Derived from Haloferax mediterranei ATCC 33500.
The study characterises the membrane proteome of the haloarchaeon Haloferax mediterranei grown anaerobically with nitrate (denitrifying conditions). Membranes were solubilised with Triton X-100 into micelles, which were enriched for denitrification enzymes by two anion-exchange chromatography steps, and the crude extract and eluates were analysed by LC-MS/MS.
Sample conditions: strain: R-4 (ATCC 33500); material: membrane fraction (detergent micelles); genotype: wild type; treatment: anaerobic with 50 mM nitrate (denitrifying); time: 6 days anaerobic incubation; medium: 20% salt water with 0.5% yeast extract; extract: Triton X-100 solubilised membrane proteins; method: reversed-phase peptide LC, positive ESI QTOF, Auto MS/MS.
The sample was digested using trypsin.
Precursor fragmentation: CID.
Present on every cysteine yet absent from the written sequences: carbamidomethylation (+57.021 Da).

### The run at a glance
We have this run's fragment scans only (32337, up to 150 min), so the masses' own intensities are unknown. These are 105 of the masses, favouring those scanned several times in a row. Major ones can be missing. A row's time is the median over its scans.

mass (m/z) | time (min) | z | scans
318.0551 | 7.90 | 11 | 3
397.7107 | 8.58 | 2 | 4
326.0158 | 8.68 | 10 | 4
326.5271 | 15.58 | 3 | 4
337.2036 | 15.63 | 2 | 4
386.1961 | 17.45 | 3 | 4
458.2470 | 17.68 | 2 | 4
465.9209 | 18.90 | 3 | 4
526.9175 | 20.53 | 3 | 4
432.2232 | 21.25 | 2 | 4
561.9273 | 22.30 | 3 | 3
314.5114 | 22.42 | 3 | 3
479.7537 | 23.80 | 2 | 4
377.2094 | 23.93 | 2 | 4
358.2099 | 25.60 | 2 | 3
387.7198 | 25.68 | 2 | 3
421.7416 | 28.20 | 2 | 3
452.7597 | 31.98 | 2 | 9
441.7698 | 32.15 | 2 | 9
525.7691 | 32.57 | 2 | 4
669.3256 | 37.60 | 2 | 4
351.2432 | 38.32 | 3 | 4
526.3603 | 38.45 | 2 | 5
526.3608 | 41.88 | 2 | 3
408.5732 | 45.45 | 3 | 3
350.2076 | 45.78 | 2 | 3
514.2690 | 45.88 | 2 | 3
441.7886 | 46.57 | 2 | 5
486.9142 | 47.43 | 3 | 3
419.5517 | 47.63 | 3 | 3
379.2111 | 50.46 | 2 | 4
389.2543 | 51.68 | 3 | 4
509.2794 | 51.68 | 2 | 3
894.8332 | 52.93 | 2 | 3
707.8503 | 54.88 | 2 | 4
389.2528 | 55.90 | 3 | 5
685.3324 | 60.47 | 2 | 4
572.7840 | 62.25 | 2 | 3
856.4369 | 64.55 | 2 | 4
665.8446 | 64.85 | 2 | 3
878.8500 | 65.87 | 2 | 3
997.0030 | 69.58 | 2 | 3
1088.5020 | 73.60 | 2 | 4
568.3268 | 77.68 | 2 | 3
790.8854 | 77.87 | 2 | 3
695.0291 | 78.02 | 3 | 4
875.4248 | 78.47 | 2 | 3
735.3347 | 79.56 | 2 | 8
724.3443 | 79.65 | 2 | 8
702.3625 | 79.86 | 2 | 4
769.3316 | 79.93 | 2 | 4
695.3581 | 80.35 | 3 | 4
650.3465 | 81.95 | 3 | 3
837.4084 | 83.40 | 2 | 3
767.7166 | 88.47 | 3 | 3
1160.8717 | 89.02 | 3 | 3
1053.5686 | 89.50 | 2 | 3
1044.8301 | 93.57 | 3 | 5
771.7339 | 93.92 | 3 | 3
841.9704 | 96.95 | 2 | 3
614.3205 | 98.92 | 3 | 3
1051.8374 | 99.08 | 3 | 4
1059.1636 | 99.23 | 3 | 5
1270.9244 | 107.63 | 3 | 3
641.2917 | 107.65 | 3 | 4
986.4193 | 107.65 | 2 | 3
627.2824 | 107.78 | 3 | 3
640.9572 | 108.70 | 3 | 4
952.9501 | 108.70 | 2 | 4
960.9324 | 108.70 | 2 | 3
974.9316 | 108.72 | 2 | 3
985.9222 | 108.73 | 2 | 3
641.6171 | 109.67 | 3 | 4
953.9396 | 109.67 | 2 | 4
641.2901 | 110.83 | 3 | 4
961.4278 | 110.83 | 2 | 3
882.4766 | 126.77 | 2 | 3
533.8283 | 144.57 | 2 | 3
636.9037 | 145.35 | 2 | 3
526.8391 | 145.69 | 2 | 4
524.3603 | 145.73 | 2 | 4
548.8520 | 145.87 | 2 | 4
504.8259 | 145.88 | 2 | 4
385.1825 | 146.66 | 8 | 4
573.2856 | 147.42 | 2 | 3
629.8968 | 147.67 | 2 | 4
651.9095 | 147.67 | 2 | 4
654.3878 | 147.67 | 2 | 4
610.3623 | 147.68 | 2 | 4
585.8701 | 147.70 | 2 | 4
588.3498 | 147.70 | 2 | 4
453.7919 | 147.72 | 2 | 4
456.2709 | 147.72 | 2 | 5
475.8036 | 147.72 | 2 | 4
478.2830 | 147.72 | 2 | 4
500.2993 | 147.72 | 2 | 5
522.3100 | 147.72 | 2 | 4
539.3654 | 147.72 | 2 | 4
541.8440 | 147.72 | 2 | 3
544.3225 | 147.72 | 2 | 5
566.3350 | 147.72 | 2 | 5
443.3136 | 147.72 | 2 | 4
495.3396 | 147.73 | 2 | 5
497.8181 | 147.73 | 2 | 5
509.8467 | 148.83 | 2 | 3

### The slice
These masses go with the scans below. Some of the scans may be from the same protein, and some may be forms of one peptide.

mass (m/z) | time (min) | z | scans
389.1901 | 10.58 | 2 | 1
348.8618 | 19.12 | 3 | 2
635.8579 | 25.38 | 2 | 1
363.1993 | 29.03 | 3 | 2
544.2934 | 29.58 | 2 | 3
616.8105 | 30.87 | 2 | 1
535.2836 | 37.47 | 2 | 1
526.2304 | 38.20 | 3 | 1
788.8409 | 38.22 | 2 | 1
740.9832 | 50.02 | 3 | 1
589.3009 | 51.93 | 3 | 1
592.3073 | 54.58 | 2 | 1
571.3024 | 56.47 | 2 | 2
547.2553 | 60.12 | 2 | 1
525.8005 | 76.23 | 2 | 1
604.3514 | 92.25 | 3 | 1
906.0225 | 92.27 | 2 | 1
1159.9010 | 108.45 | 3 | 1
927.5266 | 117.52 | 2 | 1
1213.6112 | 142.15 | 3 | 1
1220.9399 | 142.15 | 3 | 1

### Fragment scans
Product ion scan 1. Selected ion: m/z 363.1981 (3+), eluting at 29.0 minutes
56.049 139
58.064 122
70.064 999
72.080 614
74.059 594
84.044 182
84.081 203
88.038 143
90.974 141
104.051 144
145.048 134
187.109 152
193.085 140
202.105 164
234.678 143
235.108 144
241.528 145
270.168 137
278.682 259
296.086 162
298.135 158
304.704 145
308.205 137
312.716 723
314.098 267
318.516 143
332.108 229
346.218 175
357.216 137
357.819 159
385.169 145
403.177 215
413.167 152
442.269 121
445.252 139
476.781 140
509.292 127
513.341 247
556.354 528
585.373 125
Annotated peaks: -
Call: not identified

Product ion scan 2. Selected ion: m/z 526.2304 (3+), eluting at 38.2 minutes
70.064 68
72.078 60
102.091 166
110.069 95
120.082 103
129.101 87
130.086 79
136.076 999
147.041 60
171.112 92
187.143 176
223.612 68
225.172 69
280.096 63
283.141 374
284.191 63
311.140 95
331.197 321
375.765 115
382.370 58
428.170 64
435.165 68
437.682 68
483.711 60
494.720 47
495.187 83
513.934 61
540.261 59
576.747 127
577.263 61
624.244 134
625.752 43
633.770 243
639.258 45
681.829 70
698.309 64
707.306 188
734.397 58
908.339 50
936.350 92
Annotated peaks:
331.197 → y(3)
223.612 → y(4) 2+
483.711 → y(8) 2+
576.747 → y(10) 2+
633.770 → y(11) 2+
707.306 → y(12) 2+
311.140 → b(2)
129.101 → y(1)-H2O
130.086 → y(1)-NH3
698.309 → y(12)-H2O 2+
283.141 → a(2)
70.064 → Imm-P
110.069 → Imm-H
120.082 → Imm-F
136.076 → Imm-Y
Call: YFNADHGYYDPSK
P(correct): 99%
From: Alpha/beta hydrolase (mhpC, I3R2R5)

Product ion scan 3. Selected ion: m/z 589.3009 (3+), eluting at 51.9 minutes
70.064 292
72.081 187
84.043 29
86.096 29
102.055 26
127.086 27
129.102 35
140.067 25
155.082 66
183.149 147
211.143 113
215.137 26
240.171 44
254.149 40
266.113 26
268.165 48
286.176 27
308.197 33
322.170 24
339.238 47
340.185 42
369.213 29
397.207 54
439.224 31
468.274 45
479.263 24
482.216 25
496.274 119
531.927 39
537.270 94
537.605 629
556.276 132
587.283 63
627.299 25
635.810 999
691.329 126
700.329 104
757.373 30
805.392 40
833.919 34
Annotated peaks:
439.224 → y(3)
482.216 → y(8) 2+
587.283 → y(10) 2+
635.810 → y(11) 2+
700.329 → y(12) 2+
805.392 → y(14) 2+
537.270 → y(14) 3+
833.919 → y(15) 2+
556.276 → y(15) 3+
254.149 → b(3)
496.274 → b(5)
627.299 → y(11)-NH3 2+
691.329 → y(12)-H2O 2+
129.102 → a(2)
127.086 → internal GP-CO
155.082 → internal GP
183.149 → internal PL-CO
211.143 → internal PL
268.165 → internal GPL
308.197 → internal PPL
340.185 → internal PLE
397.207 → internal GPLE
70.064 → Imm-P
72.081 → Imm-V
84.043 → Imm-E-H2O
86.096 → Imm-L/I
102.055 → Imm-E
Call: VGPLEPPLSGDHQTYR
P(correct): 99%
From: Alpha/beta hydrolase (mhpC, I3R2R5)

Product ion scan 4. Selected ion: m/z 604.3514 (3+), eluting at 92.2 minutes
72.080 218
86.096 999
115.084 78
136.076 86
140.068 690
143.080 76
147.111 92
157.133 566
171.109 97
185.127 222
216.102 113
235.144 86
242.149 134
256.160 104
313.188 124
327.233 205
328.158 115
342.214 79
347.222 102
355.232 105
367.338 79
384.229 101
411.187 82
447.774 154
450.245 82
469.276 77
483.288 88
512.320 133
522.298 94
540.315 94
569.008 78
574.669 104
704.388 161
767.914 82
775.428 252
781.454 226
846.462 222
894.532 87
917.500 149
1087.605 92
Annotated peaks:
147.111 → y(1)
347.222 → y(3)
704.388 → y(7)
775.428 → y(8)
846.462 → y(9)
917.500 → y(10)
1087.605 → y(12)
185.127 → b(2)
242.149 → b(3)
355.232 → b(4)
781.454 → b(10)
894.532 → b(11)
450.245 → y(10)-H2O 2+
157.133 → a(2)
143.080 → internal AA
313.188 → internal GLAA
72.080 → Imm-V
86.096 → Imm-L/I
Call: AIGLAAAGVGLAAATNAALSK
P(correct): 99%
From: Alpha/beta hydrolase (mhpC, I3R2R5)

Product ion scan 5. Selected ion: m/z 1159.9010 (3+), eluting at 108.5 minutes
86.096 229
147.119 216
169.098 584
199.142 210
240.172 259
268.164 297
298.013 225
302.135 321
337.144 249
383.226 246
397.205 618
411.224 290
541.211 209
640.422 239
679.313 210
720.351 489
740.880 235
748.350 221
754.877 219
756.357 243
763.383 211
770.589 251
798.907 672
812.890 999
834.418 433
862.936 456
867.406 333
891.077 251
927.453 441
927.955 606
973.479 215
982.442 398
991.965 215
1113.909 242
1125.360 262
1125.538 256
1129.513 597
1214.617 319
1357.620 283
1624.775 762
Annotated peaks:
720.351 → y(6)
867.406 → y(7)
982.442 → y(8)
1129.513 → y(9)
1357.620 → y(11)
679.313 → y(11) 2+
1624.775 → y(14)
812.890 → y(14) 2+
640.422 → b(6)
763.383 → b(14) 2+
798.907 → b(15) 2+
834.418 → b(16) 2+
862.936 → b(17) 2+
927.453 → b(18) 2+
1125.538 → b(22) 2+
754.877 → b(14)-NH3 2+
199.142 → internal VV
268.164 → internal PAV
302.135 → internal ATE
397.205 → internal EPAV
86.096 → Imm-L/I
927.955 → b(18) 2+ iso1
Call: AVVTIRPGEWDATEAAGEPAVEVFDFTLDESR
P(correct): 90%
From: Electron transfer flavoprotein alpha-subunit (etfA, I3R1B9)

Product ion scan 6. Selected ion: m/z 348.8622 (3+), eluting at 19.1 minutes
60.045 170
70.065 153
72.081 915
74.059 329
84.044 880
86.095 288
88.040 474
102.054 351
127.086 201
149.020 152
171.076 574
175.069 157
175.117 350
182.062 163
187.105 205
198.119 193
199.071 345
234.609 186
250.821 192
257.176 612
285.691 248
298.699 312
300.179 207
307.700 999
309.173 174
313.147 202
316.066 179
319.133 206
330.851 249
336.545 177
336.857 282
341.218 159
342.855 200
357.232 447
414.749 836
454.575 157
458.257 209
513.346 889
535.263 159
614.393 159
Annotated peaks:
175.117 → y(1)
513.346 → y(4)
257.176 → y(4) 2+
614.393 → y(5)
307.700 → y(5) 2+
357.232 → y(6) 2+
414.749 → y(7) 2+
199.071 → b(2)-H2O
102.054 → a(1)
342.855 → prec-H2O 3+
60.045 → Imm-S
70.065 → Imm-P
72.081 → Imm-V
74.059 → Imm-T
84.044 → Imm-E-H2O
86.095 → Imm-L/I
88.040 → Imm-D
Call: ESDVTPLKR
P(correct): 99%
From: Alpha/beta hydrolase (mhpC, I3R2R5)

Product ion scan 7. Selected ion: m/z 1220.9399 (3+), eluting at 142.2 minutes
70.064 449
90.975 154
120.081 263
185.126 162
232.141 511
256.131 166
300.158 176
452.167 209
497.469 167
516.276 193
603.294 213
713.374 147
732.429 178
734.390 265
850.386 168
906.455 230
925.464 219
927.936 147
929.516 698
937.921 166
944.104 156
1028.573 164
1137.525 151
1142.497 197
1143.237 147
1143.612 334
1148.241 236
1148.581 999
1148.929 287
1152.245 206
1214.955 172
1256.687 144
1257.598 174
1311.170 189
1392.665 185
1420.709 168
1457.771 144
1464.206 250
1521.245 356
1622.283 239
Annotated peaks:
232.141 → y(2)
929.516 → y(8)
1028.573 → y(9)
1143.612 → y(10)
1256.687 → y(11)
1457.771 → y(13)
925.464 → y(17) 2+
1420.709 → y(26) 2+
1464.206 → y(27) 2+
1148.241 → y(32) 3+
734.390 → b(7)
603.294 → b(6)-H2O
1214.955 → prec-H2O 3+
516.276 → internal PASFI
70.064 → Imm-P
120.081 → Imm-F
Call: FAPASFISGYLNTDVDLGEALSNLDVPTTLVWGR plus a sodium ion in place of a proton (+21.982 Da), site not determined
P(correct): 40%
Close rivals: other (confidence 60%)
From: Alpha/beta hydrolase (mhpC, I3R2R5), if the peptide is right

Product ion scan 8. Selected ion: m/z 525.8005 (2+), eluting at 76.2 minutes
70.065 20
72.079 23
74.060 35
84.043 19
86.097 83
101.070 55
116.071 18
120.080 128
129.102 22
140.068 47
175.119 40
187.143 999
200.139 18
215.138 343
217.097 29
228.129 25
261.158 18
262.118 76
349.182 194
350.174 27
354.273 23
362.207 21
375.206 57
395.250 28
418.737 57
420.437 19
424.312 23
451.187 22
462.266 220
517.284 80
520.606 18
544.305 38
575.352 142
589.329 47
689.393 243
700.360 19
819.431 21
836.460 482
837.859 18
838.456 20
Annotated peaks:
175.119 → y(1)
349.182 → y(3)
462.266 → y(4)
575.352 → y(5)
689.393 → y(6)
836.460 → y(7)
418.737 → y(7) 2+
215.138 → b(2)
362.207 → b(3)
589.329 → b(5)
819.431 → y(7)-NH3
74.060 → a(1)
187.143 → a(2)
517.284 → prec-NH3 2+
261.158 → internal LF
262.118 → internal FN
86.097 → Imm-L/I
120.080 → Imm-F
Call: TLFNLISSR
P(correct): 99%
From: Alpha/beta hydrolase (mhpC, I3R2R5)

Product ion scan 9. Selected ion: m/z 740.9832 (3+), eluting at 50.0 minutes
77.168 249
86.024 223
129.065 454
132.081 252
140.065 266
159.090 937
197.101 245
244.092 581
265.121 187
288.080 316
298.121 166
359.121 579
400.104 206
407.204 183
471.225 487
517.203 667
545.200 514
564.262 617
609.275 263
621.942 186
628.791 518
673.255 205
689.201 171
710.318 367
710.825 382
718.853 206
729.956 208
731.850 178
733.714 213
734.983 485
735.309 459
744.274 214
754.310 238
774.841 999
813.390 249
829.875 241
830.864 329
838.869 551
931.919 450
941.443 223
Annotated peaks:
813.390 → y(8)
407.204 → y(8) 2+
941.443 → y(9)
471.225 → y(9) 2+
564.262 → y(10) 2+
628.791 → y(11) 2+
710.318 → y(12) 2+
774.841 → y(13) 2+
838.869 → y(14) 2+
931.919 → y(15) 2+
129.065 → b(2)
244.092 → b(3)
359.121 → b(4)
545.200 → b(5)
673.255 → b(6)
829.875 → y(14)-H2O 2+
517.203 → a(5)
734.983 → prec-H2O 3+
735.309 → prec-NH3 3+
288.080 → internal GDD
159.090 → Imm-W
710.825 → y(12) 2+ iso1
Call: AGDDWQEYEWQTSHQGGAR
P(correct): 99%
From: Alpha/beta hydrolase (mhpC, I3R2R5)

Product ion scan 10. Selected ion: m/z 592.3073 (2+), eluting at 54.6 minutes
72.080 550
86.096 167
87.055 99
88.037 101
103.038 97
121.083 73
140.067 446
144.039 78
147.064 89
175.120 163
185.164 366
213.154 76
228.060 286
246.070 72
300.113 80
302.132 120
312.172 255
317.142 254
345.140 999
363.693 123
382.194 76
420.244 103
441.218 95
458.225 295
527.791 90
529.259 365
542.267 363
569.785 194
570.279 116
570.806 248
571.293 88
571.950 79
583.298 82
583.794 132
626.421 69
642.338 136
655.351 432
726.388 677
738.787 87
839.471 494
Annotated peaks:
175.120 → y(1)
441.218 → y(3)
542.267 → y(4)
655.351 → y(5)
726.388 → y(6)
363.693 → y(6) 2+
839.471 → y(7)
420.244 → y(7) 2+
246.070 → b(2)
345.140 → b(3)
458.225 → b(4)
529.259 → b(5)
642.338 → b(6)
228.060 → b(2)-H2O
317.142 → a(3)
583.298 → prec-H2O 2+
583.794 → prec-NH3 2+
72.080 → Imm-V
86.096 → Imm-L/I
Call: (carb)-SDVLAITEHR
P(correct): 90%
From: Electron transfer flavoprotein alpha-subunit (etfA, I3R1B9)

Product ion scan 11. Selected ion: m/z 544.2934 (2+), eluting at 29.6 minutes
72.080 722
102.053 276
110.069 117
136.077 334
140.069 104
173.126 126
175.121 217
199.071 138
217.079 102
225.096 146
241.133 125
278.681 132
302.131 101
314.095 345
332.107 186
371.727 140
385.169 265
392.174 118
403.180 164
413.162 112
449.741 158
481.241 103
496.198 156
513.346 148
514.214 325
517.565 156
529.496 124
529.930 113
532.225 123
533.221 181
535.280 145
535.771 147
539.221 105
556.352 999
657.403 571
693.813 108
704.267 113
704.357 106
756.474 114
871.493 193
Against scan 6, the neutral mass is about 43.01 Da heavier. Shared peaks include scan 6's y(1). Moved by the same mass, divided by the ion's charge: that scan's y(4) to 556.352, y(4) 2+ to 278.681, y(5) to 657.403.
Annotated peaks:
175.121 → y(1)
556.352 → y(4)
278.681 → y(4) 2+
657.403 → y(5)
756.474 → y(6)
871.493 → y(7)
217.079 → b(2)
332.107 → b(3)
532.225 → b(5)
199.071 → b(2)-H2O
314.095 → b(3)-H2O
413.162 → b(4)-H2O
514.214 → b(5)-H2O
102.053 → a(1)
535.280 → prec-H2O 2+
535.771 → prec-NH3 2+
302.131 → internal SDV
403.180 → internal SDVT
72.080 → Imm-V
Call: ESDVTPLK(carb)R
P(correct): 90%
From: Alpha/beta hydrolase (mhpC, I3R2R5)

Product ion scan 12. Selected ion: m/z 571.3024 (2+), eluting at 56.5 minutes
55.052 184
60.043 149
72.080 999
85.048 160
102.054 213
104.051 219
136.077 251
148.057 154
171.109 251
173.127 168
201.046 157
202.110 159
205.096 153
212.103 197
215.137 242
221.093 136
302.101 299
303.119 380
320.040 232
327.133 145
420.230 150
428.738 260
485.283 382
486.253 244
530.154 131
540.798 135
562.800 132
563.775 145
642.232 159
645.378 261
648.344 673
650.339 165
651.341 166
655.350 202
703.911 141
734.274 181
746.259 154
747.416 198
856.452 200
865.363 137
Annotated peaks: -
Call: no peptide assigned

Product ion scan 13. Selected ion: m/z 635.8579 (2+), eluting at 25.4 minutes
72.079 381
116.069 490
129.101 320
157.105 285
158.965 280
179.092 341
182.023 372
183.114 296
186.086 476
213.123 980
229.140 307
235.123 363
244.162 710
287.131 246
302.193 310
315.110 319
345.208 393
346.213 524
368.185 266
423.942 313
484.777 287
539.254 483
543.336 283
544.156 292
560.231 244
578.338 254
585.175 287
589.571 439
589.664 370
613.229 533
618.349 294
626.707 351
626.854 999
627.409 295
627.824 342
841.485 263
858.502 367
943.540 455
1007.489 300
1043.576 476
Annotated peaks:
244.162 → y(2)
345.208 → y(3)
858.502 → y(8)
1043.576 → y(10)
129.101 → y(1)-H2O
841.485 → y(8)-NH3
484.777 → y(9)-H2O 2+
539.254 → b(6)-H2O
626.854 → prec-H2O 2+
72.079 → Imm-V
Call: QVGQSGK(carb)VVTPK
P(correct): 40%
Close rivals: other (confidence 60%)
From: Electron transfer flavoprotein alpha-subunit (etfA, I3R1B9), if the peptide is right

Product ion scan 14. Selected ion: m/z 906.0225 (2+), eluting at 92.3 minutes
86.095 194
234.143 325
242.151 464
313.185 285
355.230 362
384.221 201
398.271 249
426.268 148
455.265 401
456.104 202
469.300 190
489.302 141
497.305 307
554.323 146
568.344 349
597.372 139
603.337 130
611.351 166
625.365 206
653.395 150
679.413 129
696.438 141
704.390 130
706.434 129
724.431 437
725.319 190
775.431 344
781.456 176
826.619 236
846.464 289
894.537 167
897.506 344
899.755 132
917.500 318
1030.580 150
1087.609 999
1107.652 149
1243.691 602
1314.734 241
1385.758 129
The same neutral mass as scan 4, at another charge and at about the same time. The peaks in common include scan 4's b(4), b(10), b(11), y(7), y(8), y(9), y(10) and y(12).
Annotated peaks:
234.143 → y(2)
489.302 → y(5)
603.337 → y(6)
704.390 → y(7)
775.431 → y(8)
846.464 → y(9)
917.500 → y(10)
1030.580 → y(11)
1087.609 → y(12)
1243.691 → y(14)
1314.734 → y(15)
1385.758 → y(16)
242.151 → b(3)
355.230 → b(4)
426.268 → b(5)
497.305 → b(6)
568.344 → b(7)
625.365 → b(8)
724.431 → b(9)
781.456 → b(10)
894.537 → b(11)
1107.652 → b(14)
398.271 → a(5)
597.372 → a(8)
696.438 → a(9)
897.506 → prec-NH3 2+
313.185 → internal GLAA
86.095 → Imm-L/I
Call: AIGLAAAGVGLAAATNAALSK
P(correct): 99%
From: Alpha/beta hydrolase (mhpC, I3R2R5)

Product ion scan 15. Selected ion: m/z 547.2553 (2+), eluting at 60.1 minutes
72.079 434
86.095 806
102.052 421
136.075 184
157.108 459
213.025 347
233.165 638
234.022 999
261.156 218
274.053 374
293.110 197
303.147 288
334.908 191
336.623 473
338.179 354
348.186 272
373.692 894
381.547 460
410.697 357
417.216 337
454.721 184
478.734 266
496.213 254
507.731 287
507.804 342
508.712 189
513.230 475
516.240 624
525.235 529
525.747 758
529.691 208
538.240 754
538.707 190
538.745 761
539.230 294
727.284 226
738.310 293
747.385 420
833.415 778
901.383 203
Annotated peaks: -
Call: no peptide assigned

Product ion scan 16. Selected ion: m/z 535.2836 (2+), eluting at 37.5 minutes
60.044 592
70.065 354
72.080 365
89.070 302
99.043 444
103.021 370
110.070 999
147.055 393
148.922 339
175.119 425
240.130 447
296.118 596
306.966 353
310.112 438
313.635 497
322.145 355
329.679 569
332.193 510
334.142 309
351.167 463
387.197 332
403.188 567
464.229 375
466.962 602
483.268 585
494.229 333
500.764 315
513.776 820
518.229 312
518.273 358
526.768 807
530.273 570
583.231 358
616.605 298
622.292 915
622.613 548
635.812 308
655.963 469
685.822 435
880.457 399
Annotated peaks: -
Call: no peptide assigned

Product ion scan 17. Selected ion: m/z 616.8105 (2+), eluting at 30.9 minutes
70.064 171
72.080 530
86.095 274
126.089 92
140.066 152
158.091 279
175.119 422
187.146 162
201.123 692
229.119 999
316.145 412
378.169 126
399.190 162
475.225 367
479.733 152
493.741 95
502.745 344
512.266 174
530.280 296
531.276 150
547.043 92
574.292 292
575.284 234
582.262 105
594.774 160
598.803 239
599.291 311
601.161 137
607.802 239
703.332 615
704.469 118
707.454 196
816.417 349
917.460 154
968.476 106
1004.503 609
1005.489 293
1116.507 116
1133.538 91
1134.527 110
Annotated peaks:
175.119 → y(1)
475.225 → y(4)
574.292 → y(5)
703.332 → y(6)
816.417 → y(7)
917.460 → y(8)
1004.503 → y(9)
502.745 → y(9) 2+
1133.538 → y(10)
229.119 → b(2)
316.145 → b(3)
530.280 → b(5)
158.091 → y(1)-NH3
493.741 → y(9)-H2O 2+
1116.507 → y(10)-NH3
399.190 → b(4)-H2O
512.266 → b(5)-H2O
201.123 → a(2)
607.802 → prec-H2O 2+
72.080 → Imm-V
86.095 → Imm-L/I
Call: VESTIEVNADR
P(correct): 99%
From: Electron transfer flavoprotein alpha-subunit (etfA, I3R1B9)

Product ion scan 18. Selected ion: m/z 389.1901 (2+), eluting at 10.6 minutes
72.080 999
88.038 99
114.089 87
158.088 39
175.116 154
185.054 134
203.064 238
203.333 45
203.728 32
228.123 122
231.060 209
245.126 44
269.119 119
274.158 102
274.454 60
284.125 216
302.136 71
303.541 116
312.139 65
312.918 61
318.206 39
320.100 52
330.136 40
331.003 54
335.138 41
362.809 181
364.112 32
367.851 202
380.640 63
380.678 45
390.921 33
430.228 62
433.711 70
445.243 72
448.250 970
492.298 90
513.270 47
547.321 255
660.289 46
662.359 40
Annotated peaks:
175.116 → y(1)
448.250 → y(4)
547.321 → y(5)
662.359 → y(6)
231.060 → b(2)
330.136 → b(3)
245.126 → y(2)-NH3
88.038 → a(1)
203.064 → a(2)
302.136 → a(3)
380.678 → prec-NH3 2+
72.080 → Imm-V
Call: DDVSVSR
P(correct): 95%
From: Alpha/beta hydrolase (mhpC, I3R2R5)

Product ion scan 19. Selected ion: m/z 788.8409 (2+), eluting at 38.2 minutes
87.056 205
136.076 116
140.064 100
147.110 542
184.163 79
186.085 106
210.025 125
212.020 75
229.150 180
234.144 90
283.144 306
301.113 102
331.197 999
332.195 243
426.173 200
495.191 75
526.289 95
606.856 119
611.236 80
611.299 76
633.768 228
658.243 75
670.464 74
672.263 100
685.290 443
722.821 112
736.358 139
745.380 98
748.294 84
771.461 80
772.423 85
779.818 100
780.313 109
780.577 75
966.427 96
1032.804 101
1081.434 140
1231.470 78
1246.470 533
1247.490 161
Annotated peaks:
147.110 → y(1)
234.144 → y(2)
331.197 → y(3)
966.427 → y(8)
1081.434 → y(9)
633.768 → y(11) 2+
611.236 → b(5)
748.294 → b(6)
1246.470 → b(10)
672.263 → b(11) 2+
283.144 → a(2)
779.818 → prec-H2O 2+
780.313 → prec-NH3 2+
186.085 → internal NA
301.113 → internal NAD
136.076 → Imm-Y
Call: YFNADHGYYDPSK
P(correct): 99%
From: Alpha/beta hydrolase (mhpC, I3R2R5)

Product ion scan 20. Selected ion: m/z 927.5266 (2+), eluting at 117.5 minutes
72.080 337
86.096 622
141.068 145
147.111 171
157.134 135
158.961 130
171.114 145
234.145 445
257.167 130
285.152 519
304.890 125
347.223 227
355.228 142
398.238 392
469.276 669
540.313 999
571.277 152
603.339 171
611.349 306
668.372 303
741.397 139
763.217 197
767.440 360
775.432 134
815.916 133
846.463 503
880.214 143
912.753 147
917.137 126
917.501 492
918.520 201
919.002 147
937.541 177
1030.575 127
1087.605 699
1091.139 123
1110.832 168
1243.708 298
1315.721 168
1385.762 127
Compared with scan 4, the neutral mass is about 43.01 Da heavier. Recurring here: that scan's y(1), y(3), y(8), y(9), y(10) and y(12). Shifted by that mass: scan 4's b(3) to 285.152, b(4) to 398.238, b(11) to 937.541.
Annotated peaks:
147.111 → y(1)
234.145 → y(2)
347.223 → y(3)
603.339 → y(6)
775.432 → y(8)
846.463 → y(9)
917.501 → y(10)
1030.575 → y(11)
1087.605 → y(12)
1243.708 → y(14)
1385.762 → y(16)
285.152 → b(3)
398.238 → b(4)
469.276 → b(5)
540.313 → b(6)
611.349 → b(7)
668.372 → b(8)
767.440 → b(9)
937.541 → b(11)
918.520 → prec-H2O 2+
919.002 → prec-NH3 2+
72.080 → Imm-V
86.096 → Imm-L/I
Call: (carb)-AIGLAAAGVGLAAATNAALSK
P(correct): 90%
From: Alpha/beta hydrolase (mhpC, I3R2R5)

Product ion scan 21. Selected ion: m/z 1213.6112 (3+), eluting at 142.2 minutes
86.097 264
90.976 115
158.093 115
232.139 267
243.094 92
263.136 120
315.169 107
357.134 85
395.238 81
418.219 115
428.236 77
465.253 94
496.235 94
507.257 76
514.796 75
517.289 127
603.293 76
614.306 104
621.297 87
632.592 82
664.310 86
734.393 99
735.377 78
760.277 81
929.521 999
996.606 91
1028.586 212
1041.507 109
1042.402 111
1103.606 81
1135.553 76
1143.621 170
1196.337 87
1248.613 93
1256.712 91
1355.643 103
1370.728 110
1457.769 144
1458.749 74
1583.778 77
Annotated peaks:
232.139 → y(2)
418.219 → y(3)
517.289 → y(4)
929.521 → y(8)
1028.586 → y(9)
514.796 → y(9) 2+
1143.621 → y(10)
1256.712 → y(11)
1370.728 → y(12)
1457.769 → y(13)
621.297 → b(6)
734.393 → b(7)
1041.507 → b(10)
1583.778 → b(15)
158.093 → y(1)-NH3
603.293 → b(6)-H2O
315.169 → internal LSN
86.097 → Imm-L/I
Call: FAPASFISGYLNTDVDLGEALSNLDVPTTLVWGR
P(correct): 90%
From: Alpha/beta hydrolase (mhpC, I3R2R5)

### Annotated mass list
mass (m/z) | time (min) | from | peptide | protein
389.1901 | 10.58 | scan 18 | DDVSVSR | mhpC
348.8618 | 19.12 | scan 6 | ESDVTPLKR | mhpC
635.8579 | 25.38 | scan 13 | QVGQSGK(carb)VVTPK (only a guess) | etfA, if the peptide is right
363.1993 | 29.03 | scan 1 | unknown | -
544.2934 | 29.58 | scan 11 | ESDVTPLK(carb)R | mhpC
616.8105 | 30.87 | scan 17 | VESTIEVNADR | etfA
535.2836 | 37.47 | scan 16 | unknown | -
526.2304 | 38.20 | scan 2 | YFNADHGYYDPSK | mhpC
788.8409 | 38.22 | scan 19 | YFNADHGYYDPSK | mhpC
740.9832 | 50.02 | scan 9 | AGDDWQEYEWQTSHQGGAR | mhpC
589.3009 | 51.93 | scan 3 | VGPLEPPLSGDHQTYR | mhpC
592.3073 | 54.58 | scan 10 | (carb)-SDVLAITEHR | etfA
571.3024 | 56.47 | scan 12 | unknown | -
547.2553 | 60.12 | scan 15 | unknown | -
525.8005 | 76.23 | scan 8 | TLFNLISSR | mhpC
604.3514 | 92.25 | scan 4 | AIGLAAAGVGLAAATNAALSK | mhpC
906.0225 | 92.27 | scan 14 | AIGLAAAGVGLAAATNAALSK | mhpC
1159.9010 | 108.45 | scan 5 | AVVTIRPGEWDATEAAGEPAVEVFDFTLDESR | etfA
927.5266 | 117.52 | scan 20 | (carb)-AIGLAAAGVGLAAATNAALSK | mhpC
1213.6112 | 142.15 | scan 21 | FAPASFISGYLNTDVDLGEALSNLDVPTTLVWGR | mhpC
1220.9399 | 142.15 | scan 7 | FAPASFISGYLNTDVDLGEALSNLDVPTTLVWGR with a sodium ion in place of a proton (+21.982 Da); the site is not settled (only a guess) | mhpC, if the peptide is right

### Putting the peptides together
- Scans 2, 3, 4, 6, 8, 9, 11, 14, 18, 19, 20 and 21: 8 peptides of Alpha/beta hydrolase (mhpC, I3R2R5). These scans cover residues 6-26, 28-43, 146-152, 182-190 and 195-269 of its 308 residues. Scan 7 may belong here too.
- Scans 5, 10 and 17: 3 peptides of Electron transfer flavoprotein alpha-subunit (etfA, I3R1B9). These scans cover residues 2-11 and 138-180 of its 317 residues. Scan 13 may belong here too.